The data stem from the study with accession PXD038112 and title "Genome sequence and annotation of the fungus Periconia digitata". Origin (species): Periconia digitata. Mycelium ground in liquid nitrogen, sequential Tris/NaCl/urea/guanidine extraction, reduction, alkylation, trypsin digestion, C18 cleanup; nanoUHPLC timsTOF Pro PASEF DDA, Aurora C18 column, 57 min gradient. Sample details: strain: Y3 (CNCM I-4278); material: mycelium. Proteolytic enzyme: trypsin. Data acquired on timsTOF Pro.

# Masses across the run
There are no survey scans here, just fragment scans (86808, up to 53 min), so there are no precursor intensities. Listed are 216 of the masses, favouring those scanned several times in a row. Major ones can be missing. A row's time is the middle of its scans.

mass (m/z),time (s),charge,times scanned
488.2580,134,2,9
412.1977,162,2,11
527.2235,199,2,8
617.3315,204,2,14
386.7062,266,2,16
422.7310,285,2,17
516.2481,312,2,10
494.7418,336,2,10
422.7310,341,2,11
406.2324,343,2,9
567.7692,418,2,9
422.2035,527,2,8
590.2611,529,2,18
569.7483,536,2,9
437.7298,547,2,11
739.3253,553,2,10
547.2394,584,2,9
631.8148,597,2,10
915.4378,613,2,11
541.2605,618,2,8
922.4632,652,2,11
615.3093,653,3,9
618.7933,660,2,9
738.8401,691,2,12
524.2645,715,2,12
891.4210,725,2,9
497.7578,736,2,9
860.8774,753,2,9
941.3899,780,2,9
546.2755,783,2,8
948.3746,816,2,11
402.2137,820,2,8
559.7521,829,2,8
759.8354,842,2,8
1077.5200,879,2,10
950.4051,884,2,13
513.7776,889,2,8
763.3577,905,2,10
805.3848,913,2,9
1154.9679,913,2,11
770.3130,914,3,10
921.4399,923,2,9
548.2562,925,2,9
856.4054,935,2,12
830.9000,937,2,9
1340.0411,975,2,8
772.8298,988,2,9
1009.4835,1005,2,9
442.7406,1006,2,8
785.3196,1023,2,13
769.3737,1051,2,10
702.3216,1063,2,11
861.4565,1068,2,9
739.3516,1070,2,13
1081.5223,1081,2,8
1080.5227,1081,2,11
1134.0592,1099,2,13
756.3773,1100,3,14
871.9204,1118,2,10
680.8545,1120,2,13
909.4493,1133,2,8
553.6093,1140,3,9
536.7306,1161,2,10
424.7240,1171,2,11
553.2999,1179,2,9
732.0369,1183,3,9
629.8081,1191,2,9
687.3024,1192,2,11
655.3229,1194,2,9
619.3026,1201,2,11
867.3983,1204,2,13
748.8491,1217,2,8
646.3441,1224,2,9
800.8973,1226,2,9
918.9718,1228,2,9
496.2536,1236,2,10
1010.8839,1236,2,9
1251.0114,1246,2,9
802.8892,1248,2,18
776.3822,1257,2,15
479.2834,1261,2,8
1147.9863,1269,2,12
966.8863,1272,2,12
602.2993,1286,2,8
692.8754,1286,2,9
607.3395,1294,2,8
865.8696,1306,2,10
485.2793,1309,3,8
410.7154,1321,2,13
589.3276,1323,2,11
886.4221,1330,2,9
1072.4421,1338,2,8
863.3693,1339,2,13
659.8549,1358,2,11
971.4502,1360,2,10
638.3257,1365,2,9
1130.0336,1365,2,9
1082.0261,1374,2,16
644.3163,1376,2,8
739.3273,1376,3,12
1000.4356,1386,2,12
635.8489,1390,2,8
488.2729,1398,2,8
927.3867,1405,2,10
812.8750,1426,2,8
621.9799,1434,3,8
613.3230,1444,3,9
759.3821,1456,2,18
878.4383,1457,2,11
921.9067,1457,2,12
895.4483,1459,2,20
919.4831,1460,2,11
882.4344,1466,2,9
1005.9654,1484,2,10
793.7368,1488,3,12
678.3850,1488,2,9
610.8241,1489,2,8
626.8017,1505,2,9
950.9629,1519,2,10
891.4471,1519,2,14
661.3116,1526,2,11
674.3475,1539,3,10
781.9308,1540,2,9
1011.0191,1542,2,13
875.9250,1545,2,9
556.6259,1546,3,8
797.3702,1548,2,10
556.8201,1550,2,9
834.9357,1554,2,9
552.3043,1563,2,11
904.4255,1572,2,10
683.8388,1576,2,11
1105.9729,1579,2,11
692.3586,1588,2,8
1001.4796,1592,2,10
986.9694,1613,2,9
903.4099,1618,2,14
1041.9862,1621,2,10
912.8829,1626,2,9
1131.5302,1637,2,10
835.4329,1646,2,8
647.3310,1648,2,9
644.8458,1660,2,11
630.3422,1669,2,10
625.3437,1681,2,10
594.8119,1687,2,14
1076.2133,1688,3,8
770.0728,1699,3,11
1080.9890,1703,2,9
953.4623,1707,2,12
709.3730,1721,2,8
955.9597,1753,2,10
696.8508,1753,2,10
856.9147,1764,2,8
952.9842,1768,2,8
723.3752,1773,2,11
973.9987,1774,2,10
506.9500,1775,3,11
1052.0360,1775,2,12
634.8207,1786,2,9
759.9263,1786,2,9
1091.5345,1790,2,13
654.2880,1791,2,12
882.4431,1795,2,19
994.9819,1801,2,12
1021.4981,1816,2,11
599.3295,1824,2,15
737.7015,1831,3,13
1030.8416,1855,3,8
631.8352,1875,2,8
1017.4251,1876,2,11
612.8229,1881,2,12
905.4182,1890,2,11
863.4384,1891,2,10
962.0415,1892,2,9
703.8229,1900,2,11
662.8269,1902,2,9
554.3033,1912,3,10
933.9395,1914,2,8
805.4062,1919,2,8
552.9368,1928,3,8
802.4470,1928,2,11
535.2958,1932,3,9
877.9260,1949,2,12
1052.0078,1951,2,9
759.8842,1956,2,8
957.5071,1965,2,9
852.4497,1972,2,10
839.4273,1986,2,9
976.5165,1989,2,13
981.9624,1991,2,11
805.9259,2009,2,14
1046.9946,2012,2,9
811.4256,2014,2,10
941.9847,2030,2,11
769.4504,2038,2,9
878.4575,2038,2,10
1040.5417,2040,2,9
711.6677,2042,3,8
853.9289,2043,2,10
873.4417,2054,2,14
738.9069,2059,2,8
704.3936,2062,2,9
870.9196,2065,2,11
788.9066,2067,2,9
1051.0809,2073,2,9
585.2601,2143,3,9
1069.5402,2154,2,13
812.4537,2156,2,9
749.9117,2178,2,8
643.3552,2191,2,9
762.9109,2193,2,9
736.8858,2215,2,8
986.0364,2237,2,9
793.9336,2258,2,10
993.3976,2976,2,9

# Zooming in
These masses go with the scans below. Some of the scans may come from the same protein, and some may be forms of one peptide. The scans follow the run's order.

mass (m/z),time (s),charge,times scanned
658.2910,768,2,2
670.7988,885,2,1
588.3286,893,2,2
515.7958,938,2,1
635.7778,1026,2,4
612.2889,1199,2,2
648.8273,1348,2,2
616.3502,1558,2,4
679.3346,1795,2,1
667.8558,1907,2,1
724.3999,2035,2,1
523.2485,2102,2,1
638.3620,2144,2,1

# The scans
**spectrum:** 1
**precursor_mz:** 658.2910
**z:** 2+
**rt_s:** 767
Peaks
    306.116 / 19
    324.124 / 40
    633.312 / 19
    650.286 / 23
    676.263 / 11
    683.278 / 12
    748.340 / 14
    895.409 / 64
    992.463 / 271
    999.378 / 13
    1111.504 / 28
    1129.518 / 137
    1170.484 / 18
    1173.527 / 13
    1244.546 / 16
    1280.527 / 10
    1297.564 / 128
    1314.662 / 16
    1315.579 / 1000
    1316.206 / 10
Annotated peaks: 306.12 b3-H2O; 324.12 b3; 633.31 y6; 683.28 b6; 748.34 y7; 895.41 y8; 992.46 y9; 999.38 b9; 1111.50 y10-H2O; 1129.52 y10; 1244.55 y11; 1315.58 parent
Possible sequences:
* ADHPFDNSDGLK (prob. 99%)

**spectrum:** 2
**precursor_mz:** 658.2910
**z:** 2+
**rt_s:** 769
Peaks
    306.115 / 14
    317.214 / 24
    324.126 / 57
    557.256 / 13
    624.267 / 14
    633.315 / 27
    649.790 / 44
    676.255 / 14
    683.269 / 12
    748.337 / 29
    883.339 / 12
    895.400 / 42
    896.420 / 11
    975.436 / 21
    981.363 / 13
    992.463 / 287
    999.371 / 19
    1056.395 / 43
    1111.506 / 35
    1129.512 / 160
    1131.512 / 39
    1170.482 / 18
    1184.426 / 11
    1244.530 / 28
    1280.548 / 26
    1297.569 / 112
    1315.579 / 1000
Same precursor as scan 1 and at about the same time. Recurring here: scan 1's b6, b9, y6, y7, y8, y9, y10 and y11.
Annotated peaks: 306.12 b3-H2O; 317.21 y3; 324.13 b3; 633.32 y6; 649.79 parent-NH3^2+; 683.27 b6; 748.34 y7; 895.40 y8; 975.44 y9-NH3; 981.36 b9-H2O; 992.46 y9; 999.37 b9; 1056.40 b10; 1111.51 y10-H2O; 1129.51 y10; 1244.53 y11; 1315.58 parent
Possible sequences:
* ADHPFDNSDGLK (prob. 99%)

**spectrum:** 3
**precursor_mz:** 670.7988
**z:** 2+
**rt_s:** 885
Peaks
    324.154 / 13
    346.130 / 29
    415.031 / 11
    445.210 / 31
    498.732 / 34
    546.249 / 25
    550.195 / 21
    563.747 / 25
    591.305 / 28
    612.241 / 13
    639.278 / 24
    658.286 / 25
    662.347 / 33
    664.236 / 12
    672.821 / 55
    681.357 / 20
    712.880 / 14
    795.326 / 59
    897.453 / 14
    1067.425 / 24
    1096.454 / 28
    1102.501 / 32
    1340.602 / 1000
Annotated peaks: no ion series assigned
Possible sequences: no confident match

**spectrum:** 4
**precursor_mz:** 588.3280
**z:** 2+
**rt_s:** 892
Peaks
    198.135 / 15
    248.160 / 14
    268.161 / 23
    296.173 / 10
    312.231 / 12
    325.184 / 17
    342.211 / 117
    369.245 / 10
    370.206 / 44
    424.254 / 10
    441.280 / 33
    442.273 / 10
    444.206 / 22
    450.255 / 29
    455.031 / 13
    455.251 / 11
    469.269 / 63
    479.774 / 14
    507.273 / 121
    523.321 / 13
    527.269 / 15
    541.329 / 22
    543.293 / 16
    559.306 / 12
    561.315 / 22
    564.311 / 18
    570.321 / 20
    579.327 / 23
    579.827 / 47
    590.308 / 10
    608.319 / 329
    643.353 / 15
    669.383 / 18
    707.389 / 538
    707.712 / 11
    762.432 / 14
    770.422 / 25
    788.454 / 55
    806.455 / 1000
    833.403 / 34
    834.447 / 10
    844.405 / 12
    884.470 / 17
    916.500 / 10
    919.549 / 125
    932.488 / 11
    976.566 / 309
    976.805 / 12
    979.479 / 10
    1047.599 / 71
Annotated peaks: 248.16 y2; 342.21 a5; 369.25 int(GIVV); 370.21 b5; 441.28 a6; 450.26 y4; 469.27 b6; 479.77 y10-H2O^2+; 507.27 y5; 579.33 parent-H2O^2+; 579.83 parent-NH3^2+; 590.31 y6-H2O; 608.32 y6; 669.38 b8; 707.39 y7; 788.45 y8-H2O; 806.46 y8; 919.55 y9; 976.57 y10; 1047.60 y11
Possible sequences:
* GAAGIVVTGTTTK (prob. 99%)

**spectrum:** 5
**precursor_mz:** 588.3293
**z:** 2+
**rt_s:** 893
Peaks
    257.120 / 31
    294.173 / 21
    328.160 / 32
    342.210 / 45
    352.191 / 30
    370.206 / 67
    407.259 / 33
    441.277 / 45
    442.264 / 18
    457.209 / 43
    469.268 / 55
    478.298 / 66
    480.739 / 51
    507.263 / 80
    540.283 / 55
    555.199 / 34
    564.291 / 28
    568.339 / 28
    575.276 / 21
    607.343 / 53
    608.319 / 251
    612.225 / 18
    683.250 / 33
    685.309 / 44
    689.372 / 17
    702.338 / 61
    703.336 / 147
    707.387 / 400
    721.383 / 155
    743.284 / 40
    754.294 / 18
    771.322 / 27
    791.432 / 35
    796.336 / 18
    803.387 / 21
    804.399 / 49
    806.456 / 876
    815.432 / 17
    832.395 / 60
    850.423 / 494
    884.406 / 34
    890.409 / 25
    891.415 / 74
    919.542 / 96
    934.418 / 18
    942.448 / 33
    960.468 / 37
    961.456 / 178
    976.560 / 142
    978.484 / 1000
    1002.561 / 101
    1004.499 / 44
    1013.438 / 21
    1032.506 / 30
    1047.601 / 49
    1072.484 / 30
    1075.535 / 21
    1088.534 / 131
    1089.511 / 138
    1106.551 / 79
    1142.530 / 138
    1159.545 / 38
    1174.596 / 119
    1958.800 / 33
Same precursor as scan 4 and at about the same time. Shared peaks include scan 4's b5, b6, y6, y7, y8, y9, y10 and y11.
Annotated peaks: 257.12 b4; 342.21 a5; 352.19 b5-H2O; 370.21 b5; 441.28 a6; 469.27 b6; 568.34 b7; 608.32 y6; 689.37 y7-H2O; 707.39 y7; 806.46 y8; 919.54 y9; 976.56 y10; 1047.60 y11
Possible sequences:
* GAAGIVVTGTTTK (prob. 99%)
Apparently also in the isolation window: AQQENEALFK (2+), giving 328.16 b3; 407.26 y3; 478.30 y4; 607.34 y5; 721.38 y6; 771.32 b7; 850.42 y7; 884.41 b8; 978.48 y8

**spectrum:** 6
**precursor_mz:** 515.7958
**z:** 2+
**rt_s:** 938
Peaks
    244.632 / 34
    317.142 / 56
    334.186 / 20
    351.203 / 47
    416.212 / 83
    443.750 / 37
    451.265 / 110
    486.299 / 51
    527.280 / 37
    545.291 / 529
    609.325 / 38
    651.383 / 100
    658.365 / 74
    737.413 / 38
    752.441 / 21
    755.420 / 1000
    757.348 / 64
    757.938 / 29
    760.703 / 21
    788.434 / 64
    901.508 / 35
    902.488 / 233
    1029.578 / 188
Annotated peaks: 334.19 b6-NH3^2+; 486.30 b4; 527.28 y5-H2O; 545.29 y5; 658.37 y6; 737.41 y7-H2O; 755.42 y7; 902.49 y8
Possible sequences:
* KFPIPTEAK (prob. 99%)

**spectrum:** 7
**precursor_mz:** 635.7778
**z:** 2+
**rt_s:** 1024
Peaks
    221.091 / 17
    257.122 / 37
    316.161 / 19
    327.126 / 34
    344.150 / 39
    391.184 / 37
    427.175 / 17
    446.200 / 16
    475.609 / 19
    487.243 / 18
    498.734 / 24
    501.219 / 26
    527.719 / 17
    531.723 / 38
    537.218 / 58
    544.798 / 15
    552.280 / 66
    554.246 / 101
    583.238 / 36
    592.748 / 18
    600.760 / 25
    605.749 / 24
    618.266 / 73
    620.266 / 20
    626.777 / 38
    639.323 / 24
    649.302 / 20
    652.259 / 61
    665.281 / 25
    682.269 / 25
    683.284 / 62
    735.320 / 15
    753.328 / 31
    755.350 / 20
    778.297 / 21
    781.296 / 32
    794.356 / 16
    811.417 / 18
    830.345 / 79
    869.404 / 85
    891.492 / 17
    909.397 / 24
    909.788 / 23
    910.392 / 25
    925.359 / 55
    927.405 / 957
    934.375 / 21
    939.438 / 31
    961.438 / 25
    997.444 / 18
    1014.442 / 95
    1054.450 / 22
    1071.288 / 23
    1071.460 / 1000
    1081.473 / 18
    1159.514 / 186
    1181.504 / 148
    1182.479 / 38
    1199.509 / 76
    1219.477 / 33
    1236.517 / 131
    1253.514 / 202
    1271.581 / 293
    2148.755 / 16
Annotated peaks: 257.12 b3; 316.16 a4; 327.13 b4-NH3; 344.15 b4; 391.18 y3; 527.72 y9-NH3^2+; 537.22 y4-NH3; 554.25 y4; 626.78 parent-H2O^2+; 652.26 int(PFEYD); 665.28 y5-H2O; 683.28 y5; 781.30 int(PFEYDE); 830.35 y6; 909.40 y7-H2O; 910.39 y7-NH3; 927.41 y7; 1014.44 y8; 1054.45 y9-NH3; 1071.46 y9; 1181.50 y10-H2O; 1182.48 y10-NH3; 1199.51 y10
Possible sequences:
* AQGSPFEYDEK (prob. 99%)

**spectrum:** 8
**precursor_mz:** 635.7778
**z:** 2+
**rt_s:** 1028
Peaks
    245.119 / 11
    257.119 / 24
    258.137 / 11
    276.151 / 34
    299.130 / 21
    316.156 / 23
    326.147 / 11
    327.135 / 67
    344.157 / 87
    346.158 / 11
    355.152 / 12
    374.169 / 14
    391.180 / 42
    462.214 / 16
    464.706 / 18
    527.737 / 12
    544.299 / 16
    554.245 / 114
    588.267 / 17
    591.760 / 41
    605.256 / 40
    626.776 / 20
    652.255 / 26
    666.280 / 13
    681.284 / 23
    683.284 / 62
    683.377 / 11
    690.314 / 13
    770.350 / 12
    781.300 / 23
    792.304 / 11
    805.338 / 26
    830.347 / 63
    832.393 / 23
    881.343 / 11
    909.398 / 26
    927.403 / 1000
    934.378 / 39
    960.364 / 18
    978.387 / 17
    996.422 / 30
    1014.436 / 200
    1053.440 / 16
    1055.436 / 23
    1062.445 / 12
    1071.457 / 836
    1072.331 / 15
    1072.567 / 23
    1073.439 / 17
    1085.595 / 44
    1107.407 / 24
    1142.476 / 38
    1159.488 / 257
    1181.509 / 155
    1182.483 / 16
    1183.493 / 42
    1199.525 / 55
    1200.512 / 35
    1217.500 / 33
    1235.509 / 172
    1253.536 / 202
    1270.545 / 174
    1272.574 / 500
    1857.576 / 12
The same precursor as scan 7 and at about the same time. Shared peaks include scan 7's y3, y4, y5, y6, y7, y8, y9 and y10.
Annotated peaks: 257.12 b3; 276.15 y2; 326.15 b4-H2O; 327.14 b4-NH3; 344.16 b4; 374.17 int(PFE); 391.18 y3; 554.25 y4; 588.27 b6; 591.76 y10-NH3^2+; 626.78 parent-H2O^2+; 652.26 int(PFEYD); 683.28 y5; 781.30 int(PFEYDE); 830.35 y6; 909.40 y7-H2O; 927.40 y7; 978.39 b9-NH3; 996.42 y8-H2O; 1014.44 y8; 1053.44 y9-H2O; 1071.46 y9; 1107.41 b10-NH3; 1181.51 y10-H2O; 1182.48 y10-NH3; 1199.53 y10; 1270.55 parent
Possible sequences:
* AQGSPFEYDEK (prob. 99%)

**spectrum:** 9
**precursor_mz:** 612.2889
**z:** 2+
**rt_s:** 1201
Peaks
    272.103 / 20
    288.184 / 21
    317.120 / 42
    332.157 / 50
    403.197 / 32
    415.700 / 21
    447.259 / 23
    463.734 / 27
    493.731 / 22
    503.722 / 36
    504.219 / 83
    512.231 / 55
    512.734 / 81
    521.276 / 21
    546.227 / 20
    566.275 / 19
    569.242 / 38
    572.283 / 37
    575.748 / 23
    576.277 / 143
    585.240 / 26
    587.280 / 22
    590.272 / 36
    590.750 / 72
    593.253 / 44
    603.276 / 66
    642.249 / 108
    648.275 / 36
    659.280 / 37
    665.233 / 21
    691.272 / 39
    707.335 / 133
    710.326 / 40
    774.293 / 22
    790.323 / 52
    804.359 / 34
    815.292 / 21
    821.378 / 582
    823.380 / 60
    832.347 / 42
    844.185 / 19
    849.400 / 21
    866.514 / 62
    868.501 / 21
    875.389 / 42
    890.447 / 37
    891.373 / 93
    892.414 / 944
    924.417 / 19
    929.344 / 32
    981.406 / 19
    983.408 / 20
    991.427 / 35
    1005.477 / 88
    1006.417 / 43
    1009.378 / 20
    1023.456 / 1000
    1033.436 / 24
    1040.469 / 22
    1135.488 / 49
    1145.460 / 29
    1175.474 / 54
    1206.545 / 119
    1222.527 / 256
Annotated peaks: 403.20 b4; 447.26 y4; 503.72 y9-NH3^2+; 512.23 y9^2+; 648.28 b6; 707.34 y6; 804.36 y7-NH3; 821.38 y7; 875.39 y8-NH3; 891.37 b8; 892.41 y8; 1023.46 y9
Possible sequences:
* SIMANMENVSK (prob. 99%)

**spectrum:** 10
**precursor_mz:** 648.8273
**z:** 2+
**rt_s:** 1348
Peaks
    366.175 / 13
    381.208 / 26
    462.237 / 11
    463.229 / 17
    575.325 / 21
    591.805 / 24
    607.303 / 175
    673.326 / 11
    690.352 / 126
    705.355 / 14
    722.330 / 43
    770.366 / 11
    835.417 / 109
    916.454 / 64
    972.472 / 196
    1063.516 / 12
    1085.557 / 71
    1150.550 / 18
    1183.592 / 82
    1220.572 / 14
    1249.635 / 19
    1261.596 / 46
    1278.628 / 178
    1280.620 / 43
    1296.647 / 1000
Annotated peaks: 366.18 int(HID); 381.21 y3; 462.24 b4; 463.23 int(HIDP); 575.33 b5; 591.81 y10^2+; 607.30 y5; 673.33 b6-NH3; 690.35 b6; 722.33 y6; 770.37 b7-NH3; 835.42 y7; 916.45 b8; 972.47 y8; 1063.52 b9; 1085.56 y9; 1150.55 b10; 1296.65 parent
Possible sequences:
* NPLHIDPEFSK (prob. 99%)

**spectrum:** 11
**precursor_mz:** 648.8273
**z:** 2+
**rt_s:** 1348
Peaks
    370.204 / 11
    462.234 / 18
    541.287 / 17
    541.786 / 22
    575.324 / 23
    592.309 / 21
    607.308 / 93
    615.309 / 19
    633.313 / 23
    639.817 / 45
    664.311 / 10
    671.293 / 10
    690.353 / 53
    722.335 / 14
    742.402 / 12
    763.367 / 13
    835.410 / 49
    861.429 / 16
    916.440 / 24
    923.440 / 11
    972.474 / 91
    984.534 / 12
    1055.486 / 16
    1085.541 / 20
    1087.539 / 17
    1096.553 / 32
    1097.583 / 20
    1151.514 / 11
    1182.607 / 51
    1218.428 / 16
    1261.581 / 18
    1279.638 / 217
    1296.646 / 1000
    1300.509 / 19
Same precursor as scan 10 and at about the same time. The peaks in common include scan 10's b5, b6, b8, y5, y6, y7, y8 and y9.
Annotated peaks: 462.23 b4; 575.32 b5; 607.31 y5; 639.82 parent-H2O^2+; 690.35 b6; 722.34 y6; 835.41 y7; 916.44 b8; 972.47 y8; 1085.54 y9; 1182.61 y10; 1296.65 parent
Possible sequences:
* NPLHIDPEFSK (prob. 99%)

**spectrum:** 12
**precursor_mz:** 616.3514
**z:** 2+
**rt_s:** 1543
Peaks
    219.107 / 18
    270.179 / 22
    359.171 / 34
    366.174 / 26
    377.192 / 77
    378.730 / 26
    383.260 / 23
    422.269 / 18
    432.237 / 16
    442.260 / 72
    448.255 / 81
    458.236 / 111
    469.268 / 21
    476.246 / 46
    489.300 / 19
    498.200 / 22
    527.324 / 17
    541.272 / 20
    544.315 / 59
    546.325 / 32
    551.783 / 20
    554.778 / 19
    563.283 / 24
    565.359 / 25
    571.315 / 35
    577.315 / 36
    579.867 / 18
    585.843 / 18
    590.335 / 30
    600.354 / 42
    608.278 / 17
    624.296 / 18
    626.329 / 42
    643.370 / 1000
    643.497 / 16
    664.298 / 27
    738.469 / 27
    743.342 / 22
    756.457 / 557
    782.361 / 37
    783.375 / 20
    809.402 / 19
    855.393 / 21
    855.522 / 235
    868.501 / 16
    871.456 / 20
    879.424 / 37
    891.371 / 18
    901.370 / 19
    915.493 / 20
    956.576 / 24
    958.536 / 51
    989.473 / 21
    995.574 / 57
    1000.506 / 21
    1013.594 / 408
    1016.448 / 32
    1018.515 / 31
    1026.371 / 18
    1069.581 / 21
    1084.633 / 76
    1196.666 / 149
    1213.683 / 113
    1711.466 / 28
Annotated peaks: 359.17 b4-H2O; 378.73 y7^2+; 448.26 a5; 458.24 b5-H2O; 476.25 b5; 489.30 y4; 546.33 y5; 571.32 b6-H2O; 643.37 y6; 756.46 y7; 855.52 y8; 871.46 b9; 956.58 y9; 995.57 y10-H2O; 1013.59 y10; 1084.63 y11
Possible sequences:
* FAGTVIPGQTLK (prob. 99%)

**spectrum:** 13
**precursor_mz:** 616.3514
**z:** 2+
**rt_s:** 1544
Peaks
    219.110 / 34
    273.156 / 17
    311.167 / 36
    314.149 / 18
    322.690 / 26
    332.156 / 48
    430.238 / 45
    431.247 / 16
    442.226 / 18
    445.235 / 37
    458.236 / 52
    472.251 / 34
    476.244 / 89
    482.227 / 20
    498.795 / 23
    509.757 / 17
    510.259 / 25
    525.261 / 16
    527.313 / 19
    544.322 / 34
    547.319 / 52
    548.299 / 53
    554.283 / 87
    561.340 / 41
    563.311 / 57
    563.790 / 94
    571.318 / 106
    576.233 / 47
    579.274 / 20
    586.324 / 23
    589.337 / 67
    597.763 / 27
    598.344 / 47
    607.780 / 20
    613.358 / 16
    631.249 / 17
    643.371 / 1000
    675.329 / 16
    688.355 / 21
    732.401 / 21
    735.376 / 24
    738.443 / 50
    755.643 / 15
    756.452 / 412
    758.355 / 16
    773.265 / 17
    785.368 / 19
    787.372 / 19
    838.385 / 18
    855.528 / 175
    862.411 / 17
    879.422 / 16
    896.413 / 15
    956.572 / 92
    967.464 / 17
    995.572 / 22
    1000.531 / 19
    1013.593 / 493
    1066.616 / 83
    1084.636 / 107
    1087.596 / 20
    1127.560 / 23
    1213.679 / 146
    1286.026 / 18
The same precursor as scan 12 and at about the same time. Shared peaks include that scan's b5, y6, y7, y8, y9, y10 and y11.
Annotated peaks: 219.11 b2; 458.24 b5-H2O; 476.24 b5; 498.80 y10-NH3^2+; 561.34 a6; 571.32 b6-H2O; 589.34 b6; 643.37 y6; 738.44 y7-H2O; 756.45 y7; 855.53 y8; 956.57 y9; 995.57 y10-H2O; 1013.59 y10; 1066.62 y11-H2O; 1084.64 y11
Possible sequences:
* FAGTVIPGQTLK (prob. 99%)

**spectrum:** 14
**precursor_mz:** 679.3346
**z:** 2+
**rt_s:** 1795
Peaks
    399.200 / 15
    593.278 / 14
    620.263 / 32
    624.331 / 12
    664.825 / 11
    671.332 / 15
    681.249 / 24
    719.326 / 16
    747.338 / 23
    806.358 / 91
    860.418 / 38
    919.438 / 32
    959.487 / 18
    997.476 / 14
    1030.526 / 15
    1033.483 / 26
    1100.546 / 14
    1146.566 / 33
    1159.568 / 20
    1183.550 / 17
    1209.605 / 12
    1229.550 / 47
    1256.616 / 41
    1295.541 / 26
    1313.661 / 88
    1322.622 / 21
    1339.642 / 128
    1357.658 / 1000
Annotated peaks: 747.34 y5; 860.42 y6; 959.49 y7; 1030.53 y8; 1159.57 y9; 1183.55 b10; 1256.62 y10; 1357.66 parent
Possible sequences:
* TPEAVLEQWER (prob. 90%)

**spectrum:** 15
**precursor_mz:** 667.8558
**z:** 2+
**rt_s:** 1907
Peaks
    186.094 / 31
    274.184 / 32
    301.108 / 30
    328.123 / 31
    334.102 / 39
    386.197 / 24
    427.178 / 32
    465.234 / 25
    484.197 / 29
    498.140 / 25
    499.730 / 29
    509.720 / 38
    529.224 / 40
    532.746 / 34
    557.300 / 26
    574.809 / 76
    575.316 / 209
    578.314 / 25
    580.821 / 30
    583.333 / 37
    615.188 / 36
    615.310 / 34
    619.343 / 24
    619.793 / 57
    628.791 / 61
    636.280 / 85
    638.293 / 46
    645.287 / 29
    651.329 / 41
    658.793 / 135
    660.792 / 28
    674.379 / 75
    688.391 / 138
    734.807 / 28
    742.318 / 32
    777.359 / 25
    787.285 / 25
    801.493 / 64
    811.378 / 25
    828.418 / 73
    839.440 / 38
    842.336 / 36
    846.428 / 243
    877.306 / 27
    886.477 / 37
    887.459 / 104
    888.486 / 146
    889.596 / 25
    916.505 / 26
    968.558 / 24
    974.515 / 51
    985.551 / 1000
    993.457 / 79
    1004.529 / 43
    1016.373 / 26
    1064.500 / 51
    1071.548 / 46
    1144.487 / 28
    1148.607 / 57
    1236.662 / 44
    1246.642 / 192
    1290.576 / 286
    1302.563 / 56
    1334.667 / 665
Annotated peaks: 574.81 y10^2+; 688.39 y6; 888.49 y8; 974.52 b9; 985.55 y9; 1148.61 y10
Possible sequences:
* VSYPSLVEVVDK (prob. 65%)
* something unlisted (prob. 35%)

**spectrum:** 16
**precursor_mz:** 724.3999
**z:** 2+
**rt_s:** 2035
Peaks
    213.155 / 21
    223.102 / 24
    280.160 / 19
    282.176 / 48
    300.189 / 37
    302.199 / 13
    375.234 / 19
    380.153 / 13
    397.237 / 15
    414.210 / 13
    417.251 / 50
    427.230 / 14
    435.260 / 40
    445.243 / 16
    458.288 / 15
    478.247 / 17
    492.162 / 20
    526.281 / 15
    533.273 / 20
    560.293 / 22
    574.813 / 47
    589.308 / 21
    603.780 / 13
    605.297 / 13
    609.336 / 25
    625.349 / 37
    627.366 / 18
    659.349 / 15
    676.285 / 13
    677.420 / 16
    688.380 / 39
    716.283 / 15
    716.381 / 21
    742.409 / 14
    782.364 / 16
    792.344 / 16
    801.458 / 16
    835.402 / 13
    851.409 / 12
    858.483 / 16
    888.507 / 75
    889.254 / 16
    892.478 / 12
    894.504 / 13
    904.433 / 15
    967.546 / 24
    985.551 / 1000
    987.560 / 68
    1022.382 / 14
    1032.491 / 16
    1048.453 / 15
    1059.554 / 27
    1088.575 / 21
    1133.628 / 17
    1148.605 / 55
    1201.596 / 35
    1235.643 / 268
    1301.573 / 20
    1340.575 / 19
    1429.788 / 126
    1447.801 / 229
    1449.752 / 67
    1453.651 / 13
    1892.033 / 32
Annotated peaks: 213.16 b2; 282.18 b3-H2O; 300.19 b3; 445.24 b4-H2O; 526.28 int(PSLVE); 560.29 b5; 574.81 y10^2+; 589.31 y5; 625.35 int(PSLVEV); 659.35 y12-NH3^2+; 688.38 y6; 742.41 b7-H2O; 801.46 y7; 888.51 y8; 967.55 y9-H2O; 985.55 y9; 1148.61 y10; 1235.64 y11
Possible sequences:
* LVSYPSLVEVVDK (prob. 99%)

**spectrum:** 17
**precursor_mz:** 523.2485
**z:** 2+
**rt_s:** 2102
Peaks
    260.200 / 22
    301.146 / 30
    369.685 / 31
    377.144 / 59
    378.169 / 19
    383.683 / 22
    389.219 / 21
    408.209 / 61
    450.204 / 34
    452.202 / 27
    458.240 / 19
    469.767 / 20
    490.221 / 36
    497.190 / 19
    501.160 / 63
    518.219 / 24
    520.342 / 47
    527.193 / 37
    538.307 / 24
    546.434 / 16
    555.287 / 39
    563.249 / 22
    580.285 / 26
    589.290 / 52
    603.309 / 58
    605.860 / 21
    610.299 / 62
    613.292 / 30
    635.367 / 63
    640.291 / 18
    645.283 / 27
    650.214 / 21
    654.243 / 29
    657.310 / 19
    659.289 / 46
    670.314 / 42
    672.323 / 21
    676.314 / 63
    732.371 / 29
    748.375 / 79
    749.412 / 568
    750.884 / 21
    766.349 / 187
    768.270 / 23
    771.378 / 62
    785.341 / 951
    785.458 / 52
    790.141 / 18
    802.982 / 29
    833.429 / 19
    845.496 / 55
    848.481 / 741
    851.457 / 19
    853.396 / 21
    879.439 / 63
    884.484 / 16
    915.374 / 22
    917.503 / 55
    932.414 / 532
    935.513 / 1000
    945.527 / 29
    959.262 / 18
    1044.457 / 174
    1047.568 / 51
Annotated peaks: no ion series assigned
Possible sequences: not identified

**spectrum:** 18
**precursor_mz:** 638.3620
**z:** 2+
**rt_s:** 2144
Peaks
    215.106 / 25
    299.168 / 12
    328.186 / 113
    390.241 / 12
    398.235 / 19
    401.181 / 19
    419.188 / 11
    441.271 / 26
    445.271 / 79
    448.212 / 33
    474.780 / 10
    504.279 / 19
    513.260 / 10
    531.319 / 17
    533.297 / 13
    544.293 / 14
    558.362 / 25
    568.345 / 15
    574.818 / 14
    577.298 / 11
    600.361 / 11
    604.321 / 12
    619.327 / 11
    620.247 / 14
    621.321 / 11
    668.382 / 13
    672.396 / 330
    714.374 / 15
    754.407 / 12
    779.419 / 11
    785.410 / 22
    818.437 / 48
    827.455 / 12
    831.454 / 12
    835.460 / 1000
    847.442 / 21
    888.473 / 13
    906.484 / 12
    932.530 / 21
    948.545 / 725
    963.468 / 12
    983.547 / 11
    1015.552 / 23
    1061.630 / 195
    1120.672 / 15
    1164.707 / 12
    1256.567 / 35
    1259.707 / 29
Annotated peaks: 215.11 b2; 299.17 int(GIGA); 328.19 b3; 398.24 int(NLGI); 441.27 b4; 445.27 y5; 474.78 y9^2+; 504.28 int(ILYN); 531.32 y10^2+; 558.36 y6; 604.32 b5; 672.40 y7; 818.44 y8-NH3; 831.45 b7; 835.46 y8; 888.47 b8; 948.55 y9; 983.55 b9-H2O; 1061.63 y10
Possible sequences:
* DVILYNLGIGAK (prob. 99%)

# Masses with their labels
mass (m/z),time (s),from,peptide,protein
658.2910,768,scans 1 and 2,ADHPFDNSDGLK,Peroxisomal hydratase-dehydrogenase-epimerase (A0A9W4XTI1)
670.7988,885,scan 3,unknown,-
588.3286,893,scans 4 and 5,GAAGIVVTGTTTK,Peroxisomal hydratase-dehydrogenase-epimerase (A0A9W4XTI1)
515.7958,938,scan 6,KFPIPTEAK,Peroxisomal hydratase-dehydrogenase-epimerase (A0A9W4XTI1)
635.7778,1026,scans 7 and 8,AQGSPFEYDEK,Peroxisomal hydratase-dehydrogenase-epimerase (A0A9W4XTI1)
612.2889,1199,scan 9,SIMANMENVSK,Peroxisomal hydratase-dehydrogenase-epimerase (A0A9W4XTI1)
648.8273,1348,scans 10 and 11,NPLHIDPEFSK,Peroxisomal hydratase-dehydrogenase-epimerase (A0A9W4XTI1)
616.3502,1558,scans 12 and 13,FAGTVIPGQTLK,Peroxisomal hydratase-dehydrogenase-epimerase (A0A9W4XTI1)
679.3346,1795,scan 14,TPEAVLEQWER,Peroxisomal hydratase-dehydrogenase-epimerase (A0A9W4XTI1)
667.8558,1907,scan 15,VSYPSLVEVVDK (uncertain),"Peroxisomal hydratase-dehydrogenase-epimerase (A0A9W4XTI1), if the peptide is right"
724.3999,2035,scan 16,LVSYPSLVEVVDK,Peroxisomal hydratase-dehydrogenase-epimerase (A0A9W4XTI1)
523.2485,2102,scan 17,unknown,-
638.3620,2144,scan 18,DVILYNLGIGAK,Peroxisomal hydratase-dehydrogenase-epimerase (A0A9W4XTI1)

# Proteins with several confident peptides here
- Scans 1, 2, 4, 5, 6, 7, 8, 9, 10, 11, 12, 13, 14, 16 and 18: 10 peptides of Peroxisomal hydratase-dehydrogenase-epimerase (PDIGIT_LOCUS10163, A0A9W4XTI1). These scans cover residues 559-569, 578-600, 624-646, 703-737, 806-816 and 852-863 of its 901 residues. Scan 15 may belong here too.